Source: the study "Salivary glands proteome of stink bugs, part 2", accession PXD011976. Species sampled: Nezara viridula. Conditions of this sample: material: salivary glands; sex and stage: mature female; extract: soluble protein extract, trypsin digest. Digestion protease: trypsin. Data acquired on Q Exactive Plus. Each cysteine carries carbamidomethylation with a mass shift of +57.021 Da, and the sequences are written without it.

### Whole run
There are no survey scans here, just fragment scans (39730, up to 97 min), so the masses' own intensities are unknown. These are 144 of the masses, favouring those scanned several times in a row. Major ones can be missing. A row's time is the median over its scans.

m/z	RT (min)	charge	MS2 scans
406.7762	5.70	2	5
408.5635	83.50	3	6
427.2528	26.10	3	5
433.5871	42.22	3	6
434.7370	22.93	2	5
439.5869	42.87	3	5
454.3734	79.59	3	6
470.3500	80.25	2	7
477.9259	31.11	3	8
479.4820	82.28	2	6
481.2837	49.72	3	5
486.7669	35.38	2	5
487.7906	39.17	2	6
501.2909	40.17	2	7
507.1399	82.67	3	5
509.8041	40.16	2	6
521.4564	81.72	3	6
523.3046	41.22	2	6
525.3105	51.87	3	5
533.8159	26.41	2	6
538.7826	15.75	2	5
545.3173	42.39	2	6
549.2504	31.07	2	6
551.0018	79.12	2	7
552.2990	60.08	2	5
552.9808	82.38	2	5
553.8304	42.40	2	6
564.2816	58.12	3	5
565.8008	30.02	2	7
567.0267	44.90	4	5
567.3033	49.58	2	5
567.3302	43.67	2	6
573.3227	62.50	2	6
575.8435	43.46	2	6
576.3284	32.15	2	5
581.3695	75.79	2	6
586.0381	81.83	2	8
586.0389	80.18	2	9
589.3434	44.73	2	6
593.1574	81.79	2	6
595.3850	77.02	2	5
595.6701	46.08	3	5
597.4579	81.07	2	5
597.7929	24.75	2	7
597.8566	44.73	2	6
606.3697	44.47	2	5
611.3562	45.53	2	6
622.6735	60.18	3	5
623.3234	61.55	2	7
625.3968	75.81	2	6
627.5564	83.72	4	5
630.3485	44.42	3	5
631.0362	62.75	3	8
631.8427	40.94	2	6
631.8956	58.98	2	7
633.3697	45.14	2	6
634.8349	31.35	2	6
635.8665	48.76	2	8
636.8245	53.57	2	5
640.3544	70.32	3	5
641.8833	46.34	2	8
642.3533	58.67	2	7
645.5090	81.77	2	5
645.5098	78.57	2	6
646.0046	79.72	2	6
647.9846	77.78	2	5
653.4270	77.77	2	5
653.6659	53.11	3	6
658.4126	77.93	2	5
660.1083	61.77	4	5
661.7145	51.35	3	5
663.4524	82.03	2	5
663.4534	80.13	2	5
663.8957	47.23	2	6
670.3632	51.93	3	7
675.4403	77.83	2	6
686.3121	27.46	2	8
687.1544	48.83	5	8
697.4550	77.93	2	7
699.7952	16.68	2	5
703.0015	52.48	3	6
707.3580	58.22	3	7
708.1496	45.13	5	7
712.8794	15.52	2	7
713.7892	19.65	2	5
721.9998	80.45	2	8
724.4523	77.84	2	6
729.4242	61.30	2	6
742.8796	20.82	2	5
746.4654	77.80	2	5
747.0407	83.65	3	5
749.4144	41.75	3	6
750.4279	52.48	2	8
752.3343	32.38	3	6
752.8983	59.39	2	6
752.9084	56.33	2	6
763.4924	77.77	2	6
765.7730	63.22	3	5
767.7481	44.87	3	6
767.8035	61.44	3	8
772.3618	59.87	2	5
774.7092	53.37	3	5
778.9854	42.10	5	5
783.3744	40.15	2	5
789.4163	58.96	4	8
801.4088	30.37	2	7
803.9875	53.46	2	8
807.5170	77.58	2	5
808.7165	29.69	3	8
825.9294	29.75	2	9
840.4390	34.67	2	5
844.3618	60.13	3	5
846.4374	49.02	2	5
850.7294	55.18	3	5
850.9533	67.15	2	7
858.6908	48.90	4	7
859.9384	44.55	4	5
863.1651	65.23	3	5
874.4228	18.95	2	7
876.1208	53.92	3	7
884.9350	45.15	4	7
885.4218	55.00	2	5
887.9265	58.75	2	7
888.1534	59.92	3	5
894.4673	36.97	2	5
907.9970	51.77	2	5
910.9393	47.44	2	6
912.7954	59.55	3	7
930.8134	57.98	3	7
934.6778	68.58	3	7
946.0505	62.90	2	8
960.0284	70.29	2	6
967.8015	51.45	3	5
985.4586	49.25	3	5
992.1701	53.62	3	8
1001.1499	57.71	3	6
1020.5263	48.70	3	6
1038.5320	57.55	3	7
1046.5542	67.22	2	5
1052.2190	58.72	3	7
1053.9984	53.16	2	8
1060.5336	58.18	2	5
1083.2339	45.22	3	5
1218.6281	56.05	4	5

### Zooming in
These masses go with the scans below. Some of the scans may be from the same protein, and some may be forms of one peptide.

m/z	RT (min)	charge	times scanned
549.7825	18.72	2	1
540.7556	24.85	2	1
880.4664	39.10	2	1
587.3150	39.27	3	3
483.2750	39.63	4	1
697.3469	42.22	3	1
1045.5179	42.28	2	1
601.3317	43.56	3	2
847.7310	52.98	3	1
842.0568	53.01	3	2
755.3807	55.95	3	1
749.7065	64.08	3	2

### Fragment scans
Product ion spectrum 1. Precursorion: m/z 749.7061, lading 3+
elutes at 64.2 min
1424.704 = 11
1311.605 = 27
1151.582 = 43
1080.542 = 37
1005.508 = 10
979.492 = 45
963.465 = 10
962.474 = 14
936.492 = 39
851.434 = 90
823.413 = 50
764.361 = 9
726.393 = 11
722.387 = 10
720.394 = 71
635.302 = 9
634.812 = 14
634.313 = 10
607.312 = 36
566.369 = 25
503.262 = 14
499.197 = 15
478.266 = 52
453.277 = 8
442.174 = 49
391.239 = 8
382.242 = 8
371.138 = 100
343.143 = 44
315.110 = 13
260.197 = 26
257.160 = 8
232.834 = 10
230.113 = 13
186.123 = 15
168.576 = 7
Match: CN[Ammonia-loss]LAGKPVICATQMLESMIK
Confidence: moderate, 75%
Alternative assignments: something else [very low, 25%]
Peaks accounted for: 371.138 -> b3; 851.434 -> y7; 720.394 -> y6; 478.266 -> y4; 823.413 -> b8; 442.174 -> b4; 979.492 -> y8; 343.143 -> a3; 1151.582 -> y10; 936.492 -> b9; 1080.542 -> y9; 607.312 -> y5; 1311.605 -> y11; 260.197 -> y2; 186.123 -> internal GK; 499.197 -> b5; 962.474 -> y8-NH3; 634.812 -> b12++; 230.113 -> internal TQ; 1424.704 -> y12; 764.361 -> b14++; 382.242 -> internal GKPV; 391.239 -> y3; 257.160 -> internal AGK

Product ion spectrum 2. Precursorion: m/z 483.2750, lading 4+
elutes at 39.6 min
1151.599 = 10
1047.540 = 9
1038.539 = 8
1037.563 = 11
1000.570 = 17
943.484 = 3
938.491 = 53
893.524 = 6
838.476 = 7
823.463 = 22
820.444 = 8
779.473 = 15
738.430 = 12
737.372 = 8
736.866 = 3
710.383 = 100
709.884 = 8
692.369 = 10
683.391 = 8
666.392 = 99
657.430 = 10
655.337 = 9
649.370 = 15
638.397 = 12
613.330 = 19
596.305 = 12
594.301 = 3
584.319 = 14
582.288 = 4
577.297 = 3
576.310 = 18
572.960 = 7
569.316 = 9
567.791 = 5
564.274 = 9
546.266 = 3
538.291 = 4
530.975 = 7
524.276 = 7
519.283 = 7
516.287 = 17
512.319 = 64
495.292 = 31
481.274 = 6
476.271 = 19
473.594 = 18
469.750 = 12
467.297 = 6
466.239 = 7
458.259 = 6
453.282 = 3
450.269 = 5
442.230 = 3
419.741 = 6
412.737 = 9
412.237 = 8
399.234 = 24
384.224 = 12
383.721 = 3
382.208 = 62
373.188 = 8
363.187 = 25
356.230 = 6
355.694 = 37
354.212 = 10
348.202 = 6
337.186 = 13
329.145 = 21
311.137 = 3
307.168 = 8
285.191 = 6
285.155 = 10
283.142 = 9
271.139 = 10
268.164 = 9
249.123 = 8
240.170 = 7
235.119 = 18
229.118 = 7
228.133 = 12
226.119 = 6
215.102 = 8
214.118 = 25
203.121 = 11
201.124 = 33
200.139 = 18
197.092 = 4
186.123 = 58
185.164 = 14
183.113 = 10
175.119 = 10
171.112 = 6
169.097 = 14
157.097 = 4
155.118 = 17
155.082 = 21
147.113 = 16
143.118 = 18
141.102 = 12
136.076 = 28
Match: KGVNLPGINVDLPHISEK
Confidence: very high, 99%
Peaks accounted for: 710.383 -> y6; 666.392 -> b7; 512.319 -> b5; 382.208 -> b4-NH3; 186.123 -> b2; 938.491 -> y8; 355.694 -> y6++; 201.124 -> internal IS; 495.292 -> b5-NH3; 214.118 -> internal VN; 363.187 -> y3; 399.234 -> b4; 823.463 -> y7; 155.082 -> internal PG; 329.145 -> internal NVD; 476.271 -> y4; 613.330 -> y5; 235.119 -> internal PH; 200.139 -> internal NL-CO; 576.310 -> y10++; 473.594 -> y13+++; 143.118 -> internal GI-CO; 147.113 -> y1; 779.473 -> b8; 649.370 -> b7-NH3; 169.097 -> b2-NH3; 596.305 -> y5-NH3; 384.224 -> internal GVNL; 228.133 -> internal NL; 638.397 -> a7; 469.750 -> y8++; 1037.563 -> y9; 285.155 -> internal GIN; 692.369 -> y6-H2O; 1151.599 -> y10; 183.113 -> internal IS-H2O; 271.139 -> internal GVN; 268.164 -> b3-NH3; 564.274 -> internal PHISE; 307.168 -> y5++; 709.884 -> y13++; 412.237 -> y7++; 215.102 -> internal VD; 229.118 -> internal DL; 519.283 -> y9++; 171.112 -> internal GI; 285.191 -> b3; 348.202 -> internal LPH; 458.259 -> y4-H2O; 481.274 -> internal PGINV; 893.524 -> b9; 567.791 -> y10-NH3++; 157.097 -> internal GV; 442.230 -> internal INVD

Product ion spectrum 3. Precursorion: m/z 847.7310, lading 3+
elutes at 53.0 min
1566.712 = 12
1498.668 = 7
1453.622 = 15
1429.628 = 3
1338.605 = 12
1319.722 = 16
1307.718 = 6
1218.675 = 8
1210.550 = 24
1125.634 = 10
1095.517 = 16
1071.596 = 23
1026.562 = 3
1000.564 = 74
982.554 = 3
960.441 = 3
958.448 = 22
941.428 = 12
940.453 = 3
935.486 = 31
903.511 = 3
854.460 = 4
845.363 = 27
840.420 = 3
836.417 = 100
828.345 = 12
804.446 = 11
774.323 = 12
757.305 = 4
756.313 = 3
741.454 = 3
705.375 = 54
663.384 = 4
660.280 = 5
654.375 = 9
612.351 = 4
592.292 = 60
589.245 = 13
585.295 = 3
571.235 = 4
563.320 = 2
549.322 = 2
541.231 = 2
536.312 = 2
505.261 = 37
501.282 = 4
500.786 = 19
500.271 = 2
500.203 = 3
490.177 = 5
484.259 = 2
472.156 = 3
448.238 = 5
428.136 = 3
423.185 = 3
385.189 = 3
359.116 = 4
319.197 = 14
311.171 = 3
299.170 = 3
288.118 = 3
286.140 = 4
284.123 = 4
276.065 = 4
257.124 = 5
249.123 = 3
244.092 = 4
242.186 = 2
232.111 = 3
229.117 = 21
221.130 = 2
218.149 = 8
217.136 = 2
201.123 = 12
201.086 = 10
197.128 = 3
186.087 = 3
Match: AESSDVANAILDGADCVM[Oxidation]LSGETAK with an M+1 precursor
Confidence: high, 85%
Alternative assignments: something else [very low, 15%]
Peaks accounted for: 592.292 -> y6; 705.375 -> y7; 505.261 -> y5; 845.363 -> b9; 958.448 -> b10; 319.197 -> y3; 589.245 -> b6; 774.323 -> b8; 941.428 -> b10-NH3; 201.123 -> y2-NH3; 201.086 -> b2; 218.149 -> y2; 257.124 -> internal ANA; 490.177 -> b5; 660.280 -> b7; 448.238 -> y4; 359.116 -> internal DGAD; 571.235 -> b6-H2O; 286.140 -> internal DVA; 244.092 -> internal DGA; 757.305 -> b8-NH3; 756.313 -> b8-H2O; 288.118 -> b3; 1429.628 -> b15; 299.170 -> internal NAI

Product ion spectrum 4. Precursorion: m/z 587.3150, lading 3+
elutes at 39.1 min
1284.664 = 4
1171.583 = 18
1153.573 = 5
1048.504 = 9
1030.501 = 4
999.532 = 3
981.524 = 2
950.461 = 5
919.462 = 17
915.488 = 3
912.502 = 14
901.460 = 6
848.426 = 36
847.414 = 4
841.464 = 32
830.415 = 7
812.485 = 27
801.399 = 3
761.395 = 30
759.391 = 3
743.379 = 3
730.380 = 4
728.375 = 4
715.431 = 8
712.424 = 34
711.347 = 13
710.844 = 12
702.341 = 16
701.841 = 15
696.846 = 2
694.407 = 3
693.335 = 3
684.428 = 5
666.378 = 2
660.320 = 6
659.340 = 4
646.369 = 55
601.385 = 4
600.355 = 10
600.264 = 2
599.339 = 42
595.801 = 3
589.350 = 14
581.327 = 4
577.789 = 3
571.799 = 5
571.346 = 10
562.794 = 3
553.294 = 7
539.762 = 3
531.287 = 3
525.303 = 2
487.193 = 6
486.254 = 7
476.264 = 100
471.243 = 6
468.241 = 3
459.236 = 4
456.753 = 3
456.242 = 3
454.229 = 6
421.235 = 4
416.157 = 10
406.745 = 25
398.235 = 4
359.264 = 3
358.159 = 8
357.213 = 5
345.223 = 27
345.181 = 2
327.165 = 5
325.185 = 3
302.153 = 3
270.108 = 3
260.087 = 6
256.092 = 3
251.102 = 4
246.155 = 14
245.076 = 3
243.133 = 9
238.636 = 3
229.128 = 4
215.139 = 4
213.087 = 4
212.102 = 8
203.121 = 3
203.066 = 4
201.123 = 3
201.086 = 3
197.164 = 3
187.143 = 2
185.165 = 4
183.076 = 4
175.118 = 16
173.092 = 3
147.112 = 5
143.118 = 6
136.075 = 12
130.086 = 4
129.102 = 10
Match: KLDEIIEASDGIMVAR
Confidence: very high, 99%
Peaks accounted for: 476.264 -> y4; 646.369 -> y6; 599.339 -> b5; 848.426 -> y8; 712.424 -> b6; 841.464 -> b7; 761.395 -> y7; 345.223 -> y3; 1171.583 -> b11; 919.462 -> y9; 175.118 -> y1; 246.155 -> y2; 589.350 -> y5; 912.502 -> b8; 571.346 -> a5; 243.133 -> internal EI; 1048.504 -> y10; 358.159 -> internal LDE; 830.415 -> y8-H2O; 486.254 -> b4; 260.087 -> internal SDG; 901.460 -> y9-H2O; 471.243 -> internal LDEI; 1153.573 -> b11-H2O; 684.428 -> a6; 357.213 -> b3; 203.066 -> internal SD; 1030.501 -> y10-H2O; 229.128 -> y2-NH3; 581.327 -> b5-H2O; 215.139 -> internal EI-CO; 183.076 -> internal EA-H2O; 1284.664 -> b12; 421.235 -> b7++; 459.236 -> y4-NH3; 743.379 -> y7-H2O; 468.241 -> b4-H2O; 238.636 -> y4++; 456.753 -> b8++; 173.092 -> internal EA-CO; 302.153 -> internal GIM; 999.532 -> b9; 245.076 -> internal DE; 201.086 -> internal EA; 694.407 -> b6-H2O; 981.524 -> b9-H2O

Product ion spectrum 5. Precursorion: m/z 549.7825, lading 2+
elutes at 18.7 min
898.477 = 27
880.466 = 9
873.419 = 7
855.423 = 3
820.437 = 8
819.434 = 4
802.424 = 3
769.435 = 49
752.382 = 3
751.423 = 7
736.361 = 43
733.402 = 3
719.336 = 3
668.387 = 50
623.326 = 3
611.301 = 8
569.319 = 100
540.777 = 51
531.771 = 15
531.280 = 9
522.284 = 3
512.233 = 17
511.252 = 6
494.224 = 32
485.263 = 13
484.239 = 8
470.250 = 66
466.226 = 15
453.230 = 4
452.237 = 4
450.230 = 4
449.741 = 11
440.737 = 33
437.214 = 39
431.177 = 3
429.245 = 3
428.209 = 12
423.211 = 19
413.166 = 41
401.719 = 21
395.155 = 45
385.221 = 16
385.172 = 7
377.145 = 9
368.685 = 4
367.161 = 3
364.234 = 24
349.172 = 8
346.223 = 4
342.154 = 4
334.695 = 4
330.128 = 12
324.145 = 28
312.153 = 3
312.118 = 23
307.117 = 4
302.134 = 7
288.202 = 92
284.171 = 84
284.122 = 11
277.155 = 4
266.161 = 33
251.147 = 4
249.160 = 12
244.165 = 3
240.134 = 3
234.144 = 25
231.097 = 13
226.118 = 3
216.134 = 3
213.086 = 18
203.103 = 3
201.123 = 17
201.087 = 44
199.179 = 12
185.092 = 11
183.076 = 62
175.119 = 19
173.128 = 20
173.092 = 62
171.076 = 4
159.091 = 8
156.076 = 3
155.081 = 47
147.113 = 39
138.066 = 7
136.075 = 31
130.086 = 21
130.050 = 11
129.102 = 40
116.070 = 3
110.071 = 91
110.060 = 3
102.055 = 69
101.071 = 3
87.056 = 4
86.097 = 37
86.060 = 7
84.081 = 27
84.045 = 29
Match: EAETVVWHK
Confidence: very high, 99%
Peaks accounted for: 569.319 -> y4; 110.071 -> H immonium; 284.171 -> y2; 102.055 -> a1; 470.250 -> y3; 183.076 -> b2-H2O; 173.092 -> a2; 540.777 -> prec-H2O++; 668.387 -> y5; 769.435 -> y6; 201.087 -> b2; 413.166 -> b4-H2O; 129.102 -> y1-H2O; 147.113 -> y1; 440.737 -> y7-H2O++; 266.161 -> y2-H2O; 84.045 -> E-H2O immonium; 324.145 -> internal WH; 84.081 -> K-NH3 immonium; 898.477 -> y7; 312.118 -> b3-H2O; 130.086 -> y1-NH3; 173.128 -> internal TV-CO; 423.211 -> internal VWH; 213.086 -> internal ET-H2O; 201.123 -> internal TV; 512.233 -> b5-H2O; 385.221 -> y6++; 485.263 -> y8++; 231.097 -> internal ET; 330.128 -> b3; 449.741 -> y7++; 880.466 -> y7-H2O; 159.091 -> W immonium; 611.301 -> b6-H2O; 302.134 -> a3; 751.423 -> y6-H2O; 452.237 -> y3-H2O; 334.695 -> y5++; 203.103 -> internal ET-CO; 522.284 -> internal VVWH; 431.177 -> b4

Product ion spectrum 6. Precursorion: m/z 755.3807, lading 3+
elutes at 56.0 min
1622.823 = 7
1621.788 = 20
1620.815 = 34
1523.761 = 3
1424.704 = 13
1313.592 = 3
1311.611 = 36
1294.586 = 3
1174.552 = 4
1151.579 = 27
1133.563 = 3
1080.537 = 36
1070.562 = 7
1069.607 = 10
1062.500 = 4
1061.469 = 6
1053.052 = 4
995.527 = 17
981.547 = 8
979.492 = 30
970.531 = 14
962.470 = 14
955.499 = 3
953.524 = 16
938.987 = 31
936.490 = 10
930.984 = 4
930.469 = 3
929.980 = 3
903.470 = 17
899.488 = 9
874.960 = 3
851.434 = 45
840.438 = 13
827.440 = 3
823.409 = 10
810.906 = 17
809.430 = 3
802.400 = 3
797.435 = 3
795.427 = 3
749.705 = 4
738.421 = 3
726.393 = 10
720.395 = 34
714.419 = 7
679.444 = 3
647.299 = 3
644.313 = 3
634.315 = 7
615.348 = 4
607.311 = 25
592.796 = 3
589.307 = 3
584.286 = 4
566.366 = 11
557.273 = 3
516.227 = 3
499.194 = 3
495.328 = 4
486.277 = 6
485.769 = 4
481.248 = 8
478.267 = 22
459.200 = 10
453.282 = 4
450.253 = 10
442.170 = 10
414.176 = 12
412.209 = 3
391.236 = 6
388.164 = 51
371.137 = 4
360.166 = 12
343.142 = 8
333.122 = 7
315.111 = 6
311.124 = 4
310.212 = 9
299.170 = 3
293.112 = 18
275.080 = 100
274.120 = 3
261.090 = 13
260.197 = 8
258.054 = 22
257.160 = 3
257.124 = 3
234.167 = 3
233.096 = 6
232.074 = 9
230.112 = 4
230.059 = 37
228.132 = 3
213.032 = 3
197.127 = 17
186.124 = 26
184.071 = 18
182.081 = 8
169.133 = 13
Match: CNLAGKPVICATQMLESMIK
Confidence: very high, 99%
Peaks accounted for: 275.080 -> b2; 388.164 -> b3; 851.434 -> y7; 1311.611 -> y11; 1080.537 -> y9; 720.395 -> y6; 1620.815 -> y14; 938.987 -> y17++; 979.492 -> y8; 1151.579 -> y10; 186.124 -> internal GK; 607.311 -> y5; 478.267 -> y4; 258.054 -> b2-NH3; 903.470 -> y16++; 810.906 -> y14++; 197.127 -> internal PV; 995.527 -> y18++; 953.524 -> b9; 962.470 -> y8-NH3; 840.438 -> b8; 1424.704 -> y12; 169.133 -> internal PV-CO; 360.166 -> a3; 459.200 -> b4; 936.490 -> b9-NH3; 823.409 -> b8-NH3; 442.170 -> b4-NH3; 310.212 -> internal PVI; 232.074 -> internal CA; 481.248 -> y8-H2O++; 260.197 -> y2; 333.122 -> internal CAT; 634.315 -> b12-H2O++; 315.111 -> internal CAT-H2O; 391.236 -> y3; 749.705 -> prec-NH3+++; 230.112 -> internal TQ; 371.137 -> b3-NH3; 584.286 -> b11-NH3++; 874.960 -> y15++; 412.209 -> b8-NH3++; 257.160 -> internal AGK; 1133.563 -> y10-H2O; 589.307 -> y5-H2O; 644.313 -> b6; 647.299 -> y11-H2O++; 592.796 -> b11++; 1294.586 -> y11-NH3; 228.132 -> internal NL; 299.170 -> internal NLA; 557.273 -> b10++; 1523.761 -> y13; 802.400 -> y14-NH3++; 930.469 -> y17-NH3++; 516.227 -> b5; 499.194 -> b5-NH3; 274.120 -> internal IC; 929.980 -> y17-H2O++

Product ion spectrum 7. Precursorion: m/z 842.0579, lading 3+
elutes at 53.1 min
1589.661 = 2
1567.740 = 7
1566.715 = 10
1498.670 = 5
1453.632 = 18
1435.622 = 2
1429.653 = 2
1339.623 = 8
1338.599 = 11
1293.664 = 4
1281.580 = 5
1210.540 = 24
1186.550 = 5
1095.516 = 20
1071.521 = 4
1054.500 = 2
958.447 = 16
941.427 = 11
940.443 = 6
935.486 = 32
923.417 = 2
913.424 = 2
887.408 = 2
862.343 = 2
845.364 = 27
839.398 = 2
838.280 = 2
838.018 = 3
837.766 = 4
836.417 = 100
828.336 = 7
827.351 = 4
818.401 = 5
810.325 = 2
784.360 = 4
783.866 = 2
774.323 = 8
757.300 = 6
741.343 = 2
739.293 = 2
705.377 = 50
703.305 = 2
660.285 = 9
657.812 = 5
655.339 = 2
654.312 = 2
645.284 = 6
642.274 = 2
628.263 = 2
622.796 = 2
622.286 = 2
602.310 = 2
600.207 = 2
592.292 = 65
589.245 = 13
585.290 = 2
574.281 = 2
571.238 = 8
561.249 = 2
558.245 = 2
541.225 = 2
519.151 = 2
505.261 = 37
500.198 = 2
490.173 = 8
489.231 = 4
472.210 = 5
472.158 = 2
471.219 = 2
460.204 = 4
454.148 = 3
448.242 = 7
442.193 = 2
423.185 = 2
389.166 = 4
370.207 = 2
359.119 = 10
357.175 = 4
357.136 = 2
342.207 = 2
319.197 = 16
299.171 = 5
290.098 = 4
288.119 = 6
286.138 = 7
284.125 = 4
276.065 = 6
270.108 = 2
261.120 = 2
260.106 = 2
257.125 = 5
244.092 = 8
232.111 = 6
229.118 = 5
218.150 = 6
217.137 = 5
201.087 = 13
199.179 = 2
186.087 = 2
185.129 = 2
Match: AESSDVANAILDGADCVMLSGETAK
Confidence: very high, 99%
Peaks accounted for: 836.417 -> y8; 592.292 -> y6; 705.377 -> y7; 505.261 -> y5; 935.486 -> y9; 845.364 -> b9; 1210.540 -> y11; 1095.516 -> y10; 1453.632 -> y14; 319.197 -> y3; 958.447 -> b10; 201.087 -> b2; 589.245 -> b6; 1338.599 -> y13; 941.427 -> b10-NH3; 359.119 -> internal DGAD; 1566.715 -> y15; 660.285 -> b7; 774.323 -> b8; 571.238 -> b6-H2O; 490.173 -> b5; 244.092 -> internal DGA; 448.242 -> y4; 828.336 -> b9-NH3; 286.138 -> internal DVA; 940.443 -> b10-H2O; 757.300 -> b8-NH3; 218.150 -> y2; 288.119 -> b3; 276.065 -> internal DC; 232.111 -> internal CV-CO; 818.401 -> y8-H2O; 299.171 -> internal NAI; 257.125 -> internal ANA; 1281.580 -> y12; 229.118 -> internal LD; 1186.550 -> b12; 827.351 -> b9-H2O; 1071.521 -> b11; 290.098 -> internal SSD; 389.166 -> internal SSDV; 357.175 -> internal LDGA; 186.087 -> internal AN; 783.866 -> y15++; 370.207 -> internal ANAI; 260.106 -> internal CV; 270.108 -> b3-H2O; 561.249 -> a6; 185.129 -> internal AI; 1589.661 -> b16; 1429.653 -> b15; 1054.500 -> b11-NH3; 1435.622 -> y14-H2O; 574.281 -> y6-H2O; 642.274 -> b7-H2O; 357.136 -> b4-H2O

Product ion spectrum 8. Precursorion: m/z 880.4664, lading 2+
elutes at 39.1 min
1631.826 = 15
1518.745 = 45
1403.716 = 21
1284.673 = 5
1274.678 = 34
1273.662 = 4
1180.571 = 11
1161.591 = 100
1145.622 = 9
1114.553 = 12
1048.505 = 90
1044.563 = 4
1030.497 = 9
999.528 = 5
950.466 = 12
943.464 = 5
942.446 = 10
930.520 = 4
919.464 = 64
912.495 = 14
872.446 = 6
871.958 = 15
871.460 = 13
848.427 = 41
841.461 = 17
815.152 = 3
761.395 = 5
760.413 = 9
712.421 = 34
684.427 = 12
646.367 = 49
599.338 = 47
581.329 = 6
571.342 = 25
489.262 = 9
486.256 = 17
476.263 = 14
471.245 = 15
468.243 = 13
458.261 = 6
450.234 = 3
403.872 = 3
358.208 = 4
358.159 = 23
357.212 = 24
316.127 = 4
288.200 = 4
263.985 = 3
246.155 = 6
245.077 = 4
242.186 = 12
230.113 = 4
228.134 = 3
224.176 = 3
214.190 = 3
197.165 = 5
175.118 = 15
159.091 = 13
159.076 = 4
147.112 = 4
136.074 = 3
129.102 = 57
The same neutral mass as scan 4, at another charge and at about the same time. The peaks in common include that scan's y1, y2, y4, y6, y7, y8, y9 and y10.
Match: KLDEIIEASDGIMVAR
Confidence: very high, 99%
Peaks accounted for: 1161.591 -> y11; 1048.505 -> y10; 919.464 -> y9; 646.367 -> y6; 599.338 -> b5; 1518.745 -> y14; 848.427 -> y8; 712.421 -> b6; 1274.678 -> y12; 571.342 -> a5; 357.212 -> b3; 358.159 -> internal LDE; 1403.716 -> y13; 486.256 -> b4; 841.461 -> b7; 1631.826 -> y15; 175.118 -> y1; 871.958 -> prec-NH3++; 471.245 -> internal LDEI; 912.495 -> b8; 476.263 -> y4; 468.243 -> b4-H2O; 871.460 -> prec-H2O++; 1114.553 -> b10; 242.186 -> b2; 684.427 -> a6; 1030.497 -> y10-H2O; 581.329 -> b5-H2O; 458.261 -> a4; 246.155 -> y2; 761.395 -> y7; 999.528 -> b9; 1284.673 -> b12; 159.076 -> internal AS; 245.077 -> internal DE; 224.176 -> b2-H2O; 214.190 -> a2

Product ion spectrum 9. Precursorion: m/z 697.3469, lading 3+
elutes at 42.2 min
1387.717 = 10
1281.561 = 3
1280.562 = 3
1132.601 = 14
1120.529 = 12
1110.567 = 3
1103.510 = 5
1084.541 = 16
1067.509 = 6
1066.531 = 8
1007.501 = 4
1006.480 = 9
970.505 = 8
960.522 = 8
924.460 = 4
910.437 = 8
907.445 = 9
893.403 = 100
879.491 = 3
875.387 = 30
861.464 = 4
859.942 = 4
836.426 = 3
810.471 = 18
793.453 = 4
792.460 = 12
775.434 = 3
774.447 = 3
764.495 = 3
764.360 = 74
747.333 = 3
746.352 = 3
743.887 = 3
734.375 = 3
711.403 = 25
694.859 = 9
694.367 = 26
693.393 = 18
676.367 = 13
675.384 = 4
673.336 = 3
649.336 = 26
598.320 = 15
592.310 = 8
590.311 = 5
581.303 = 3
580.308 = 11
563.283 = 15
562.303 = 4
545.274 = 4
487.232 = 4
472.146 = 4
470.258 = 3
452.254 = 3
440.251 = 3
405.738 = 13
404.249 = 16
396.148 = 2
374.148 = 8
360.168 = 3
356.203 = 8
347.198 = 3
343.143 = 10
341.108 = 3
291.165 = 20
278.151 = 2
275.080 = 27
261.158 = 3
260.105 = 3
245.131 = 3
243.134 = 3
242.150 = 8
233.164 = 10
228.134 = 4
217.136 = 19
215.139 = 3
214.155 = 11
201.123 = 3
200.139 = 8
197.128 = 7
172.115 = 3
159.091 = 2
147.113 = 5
Match: QIGPTTIVCNIEN[Deamidated]GGMLGSK
Confidence: very high, 99%
Peaks accounted for: 893.403 -> y9; 764.360 -> y8; 875.387 -> y9-H2O; 275.080 -> internal CN; 694.367 -> b7-NH3; 649.336 -> y7; 711.403 -> b7; 291.165 -> y3; 217.136 -> internal ML-CO; 810.471 -> b8; 693.393 -> b7-H2O; 1084.541 -> b10; 404.249 -> y4; 598.320 -> b6; 792.460 -> b8-H2O; 1120.529 -> y11; 580.308 -> b6-H2O; 214.155 -> a2; 1006.480 -> y10; 592.310 -> y6; 970.505 -> b9; 200.139 -> internal NI-CO; 374.148 -> internal VCN; 242.150 -> b2; 1066.531 -> b10-H2O; 197.128 -> internal TI-H2O; 1067.509 -> b10-NH3; 147.113 -> y1; 1103.510 -> y11-NH3; 793.453 -> b8-NH3; 487.232 -> internal IVCN; 228.134 -> internal NI; 215.139 -> internal TI; 746.352 -> y8-H2O; 1281.561 -> y12 M+1; 243.134 -> internal IE; 245.131 -> internal ML; 260.105 -> internal VC; 1280.562 -> y12; 747.333 -> y8-NH3

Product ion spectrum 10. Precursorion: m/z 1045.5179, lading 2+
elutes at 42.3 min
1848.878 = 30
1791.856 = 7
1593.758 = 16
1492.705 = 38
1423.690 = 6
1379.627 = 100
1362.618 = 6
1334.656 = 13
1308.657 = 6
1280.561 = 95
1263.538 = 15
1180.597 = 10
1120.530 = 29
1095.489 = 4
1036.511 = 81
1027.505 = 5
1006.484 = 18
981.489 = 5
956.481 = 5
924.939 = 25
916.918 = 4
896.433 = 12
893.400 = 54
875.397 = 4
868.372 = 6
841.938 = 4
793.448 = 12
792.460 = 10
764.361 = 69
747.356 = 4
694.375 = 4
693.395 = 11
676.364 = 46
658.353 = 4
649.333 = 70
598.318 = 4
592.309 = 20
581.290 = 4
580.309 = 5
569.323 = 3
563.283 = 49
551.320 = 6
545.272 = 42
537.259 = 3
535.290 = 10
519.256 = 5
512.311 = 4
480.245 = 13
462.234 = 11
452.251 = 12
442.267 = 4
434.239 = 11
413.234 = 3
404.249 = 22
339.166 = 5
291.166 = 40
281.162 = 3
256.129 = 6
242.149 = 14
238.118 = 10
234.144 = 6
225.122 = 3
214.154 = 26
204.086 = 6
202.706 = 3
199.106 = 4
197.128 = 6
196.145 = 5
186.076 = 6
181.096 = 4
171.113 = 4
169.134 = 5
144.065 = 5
The same neutral mass as scan 9, in a different charge state and at about the same time. Shared peaks include scan 9's y4, y6, y7, y8, y9, y10, y11 and y12.
Match: QIGPTTIVCNIEN[Deamidated]GGMLGSK
Confidence: very high, 99%
Peaks accounted for: 1379.627 -> y13; 1280.561 -> y12; 1036.511 -> prec-H2O++; 649.333 -> y7; 764.361 -> y8; 893.400 -> y9; 291.166 -> y3; 1492.705 -> y14; 1848.878 -> y18; 1120.530 -> y11; 214.154 -> a2; 924.939 -> y18++; 404.249 -> y4; 592.309 -> y6; 1006.484 -> y10; 1593.758 -> y15; 1263.538 -> y12-NH3; 242.149 -> b2; 480.245 -> b5-NH3; 793.448 -> b8-NH3; 896.433 -> y17++; 693.395 -> b7-H2O; 1180.597 -> b11-NH3; 238.118 -> internal GPT-H2O; 535.290 -> y5; 792.460 -> b8-H2O; 1791.856 -> y17; 1308.657 -> b12-H2O; 1423.690 -> b13-H2O; 256.129 -> internal GPT; 234.144 -> y2; 981.489 -> y19++; 580.309 -> b6-H2O; 598.318 -> b6; 581.290 -> b6-NH3; 199.106 -> internal PT; 171.113 -> internal IG; 875.397 -> y9-H2O; 694.375 -> b7-NH3; 181.096 -> internal PT-H2O; 281.162 -> b3-H2O; 225.122 -> b2-NH3

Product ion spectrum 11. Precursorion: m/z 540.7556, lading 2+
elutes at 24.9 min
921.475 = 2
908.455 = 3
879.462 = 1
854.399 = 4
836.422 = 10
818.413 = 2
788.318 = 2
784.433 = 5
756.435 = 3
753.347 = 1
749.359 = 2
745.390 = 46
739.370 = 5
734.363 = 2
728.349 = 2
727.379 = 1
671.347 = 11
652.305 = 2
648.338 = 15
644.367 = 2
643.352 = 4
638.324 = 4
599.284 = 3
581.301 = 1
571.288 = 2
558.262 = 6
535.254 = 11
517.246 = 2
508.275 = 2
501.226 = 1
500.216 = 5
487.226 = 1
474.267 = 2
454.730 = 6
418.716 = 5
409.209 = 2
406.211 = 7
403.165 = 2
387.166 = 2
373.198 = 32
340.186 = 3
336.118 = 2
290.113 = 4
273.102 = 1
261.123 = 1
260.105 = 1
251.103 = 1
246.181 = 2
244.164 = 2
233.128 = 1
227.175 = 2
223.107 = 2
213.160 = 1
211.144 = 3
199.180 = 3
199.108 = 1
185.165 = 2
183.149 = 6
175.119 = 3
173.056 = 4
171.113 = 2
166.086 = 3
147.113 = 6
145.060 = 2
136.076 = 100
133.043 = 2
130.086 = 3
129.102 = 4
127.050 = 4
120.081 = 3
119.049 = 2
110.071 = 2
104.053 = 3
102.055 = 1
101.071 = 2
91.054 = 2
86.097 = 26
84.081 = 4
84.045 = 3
Match: GDYPLECVK
Confidence: very high, 99%
Peaks accounted for: 136.076 -> Y immonium; 745.390 -> y6; 373.198 -> y6++; 86.097 -> L/I immonium; 648.338 -> y5; 535.254 -> y4; 406.211 -> y3; 183.149 -> internal PL-CO; 454.730 -> y7++; 147.113 -> y1; 500.216 -> internal PLEC; 173.056 -> b2; 129.102 -> y1-H2O; 84.081 -> K-NH3 immonium; 340.186 -> internal PLE; 211.144 -> internal PL; 599.284 -> internal PLECV; 84.045 -> E-H2O immonium; 130.086 -> y1-NH3; 908.455 -> y7; 145.060 -> a2; 336.118 -> b3; 517.246 -> y4-H2O; 133.043 -> C(cam) immonium; 403.165 -> internal LEC; 246.181 -> y2; 233.128 -> internal YP-CO; 261.123 -> internal YP; 102.055 -> E immonium; 727.379 -> y6-H2O; 260.105 -> internal CV

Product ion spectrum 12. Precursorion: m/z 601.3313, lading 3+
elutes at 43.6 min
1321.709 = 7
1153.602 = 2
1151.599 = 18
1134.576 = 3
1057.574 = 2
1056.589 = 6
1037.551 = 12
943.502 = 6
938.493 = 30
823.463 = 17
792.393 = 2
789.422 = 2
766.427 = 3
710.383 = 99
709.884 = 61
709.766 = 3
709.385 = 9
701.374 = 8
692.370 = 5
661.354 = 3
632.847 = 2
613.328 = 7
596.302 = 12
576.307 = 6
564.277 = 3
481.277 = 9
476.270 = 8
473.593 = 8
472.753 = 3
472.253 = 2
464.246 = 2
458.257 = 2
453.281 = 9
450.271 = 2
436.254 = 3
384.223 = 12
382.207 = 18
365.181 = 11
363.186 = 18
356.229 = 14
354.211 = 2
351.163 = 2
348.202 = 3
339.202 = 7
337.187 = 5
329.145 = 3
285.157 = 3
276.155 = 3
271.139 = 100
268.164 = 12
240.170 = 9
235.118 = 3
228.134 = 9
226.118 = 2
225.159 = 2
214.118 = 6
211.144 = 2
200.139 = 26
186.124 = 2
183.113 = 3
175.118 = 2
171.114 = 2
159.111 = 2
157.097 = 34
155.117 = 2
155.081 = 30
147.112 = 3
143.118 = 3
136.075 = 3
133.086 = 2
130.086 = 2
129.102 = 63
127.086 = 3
Relative to scan 2, the neutral mass is about 128.10 Da lighter. Shared peaks include that scan's y5, y6, y7, y8, y9, y10, y10++ and y13++. Moved by the same mass: scan 2's b3 to 157.097 (b2 here), b4 to 271.139 (b3 here), b5 to 384.223 (b4 here).
Match: GVNLPGINVDLPHISEK
Confidence: very high, 99%
Peaks accounted for: 271.139 -> b3; 710.383 -> y6; 129.102 -> a2; 709.884 -> y13++; 157.097 -> b2; 155.081 -> internal PG; 938.493 -> y8; 200.139 -> internal NL-CO; 363.186 -> y3; 382.207 -> internal NLPG; 1151.599 -> y10; 823.463 -> y7; 356.229 -> a4; 384.223 -> b4; 268.164 -> internal LPG; 596.302 -> y5-NH3; 1037.551 -> y9; 481.277 -> b5; 228.134 -> internal NL; 453.281 -> a5; 476.270 -> y4; 701.374 -> y13-NH3++; 1321.709 -> y12; 613.328 -> y5; 214.118 -> internal VN; 576.307 -> y10++; 692.370 -> y6-H2O; 766.427 -> y14++; 127.086 -> internal PG-CO; 661.354 -> y12++; 235.118 -> internal PH; 285.157 -> internal GIN; 276.155 -> y2; 1134.576 -> y10-NH3; 143.118 -> internal GI-CO; 348.202 -> internal LPH; 329.145 -> internal NVD; 147.112 -> y1; 564.277 -> internal PHISE; 632.847 -> y11++; 464.246 -> b5-NH3; 458.257 -> y4-H2O; 211.144 -> internal LP; 171.114 -> internal GI; 130.086 -> y1-NH3; 186.124 -> internal VN-CO

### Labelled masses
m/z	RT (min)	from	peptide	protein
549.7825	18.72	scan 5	EAETVVWHK	Pyruvate kinase (A0A9P0MR38)
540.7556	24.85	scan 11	GDYPLECVK	Pyruvate kinase (A0A9P0MR38)
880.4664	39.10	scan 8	KLDEIIEASDGIMVAR	Pyruvate kinase (A0A9P0MR38)
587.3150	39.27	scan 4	KLDEIIEASDGIMVAR	Pyruvate kinase (A0A9P0MR38)
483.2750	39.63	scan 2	KGVNLPGINVDLPHISEK	Pyruvate kinase (A0A9P0MR38)
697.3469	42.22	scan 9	QIGPTTIVCNIEN[Deamidated]GGMLGSK	Pyruvate kinase (A0A9P0MR38)
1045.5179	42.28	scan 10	QIGPTTIVCNIEN[Deamidated]GGMLGSK	Pyruvate kinase (A0A9P0MR38)
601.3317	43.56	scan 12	GVNLPGINVDLPHISEK	Pyruvate kinase (A0A9P0MR38)
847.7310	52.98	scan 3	AESSDVANAILDGADCVM[Oxidation]LSGETAK with an M+1 precursor	Pyruvate kinase (A0A9P0MR38)
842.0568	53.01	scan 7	AESSDVANAILDGADCVMLSGETAK	Pyruvate kinase (A0A9P0MR38)
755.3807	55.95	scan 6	CNLAGKPVICATQMLESMIK	Pyruvate kinase (A0A9P0MR38)
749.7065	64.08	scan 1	CN[Ammonia-loss]LAGKPVICATQMLESMIK (uncertain)	Pyruvate kinase (A0A9P0MR38), if the peptide is right

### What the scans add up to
- Scans 2, 3, 4, 5, 6, 7, 8, 9, 10, 11 and 12: 8 peptides of Pyruvate kinase (NEZAVI_LOCUS10826, A0A9P0MR38). These scans cover residues 194-231, 286-301, 324-343, 350-383 and 391-399 of its 551 residues. Scan 1 may belong here too.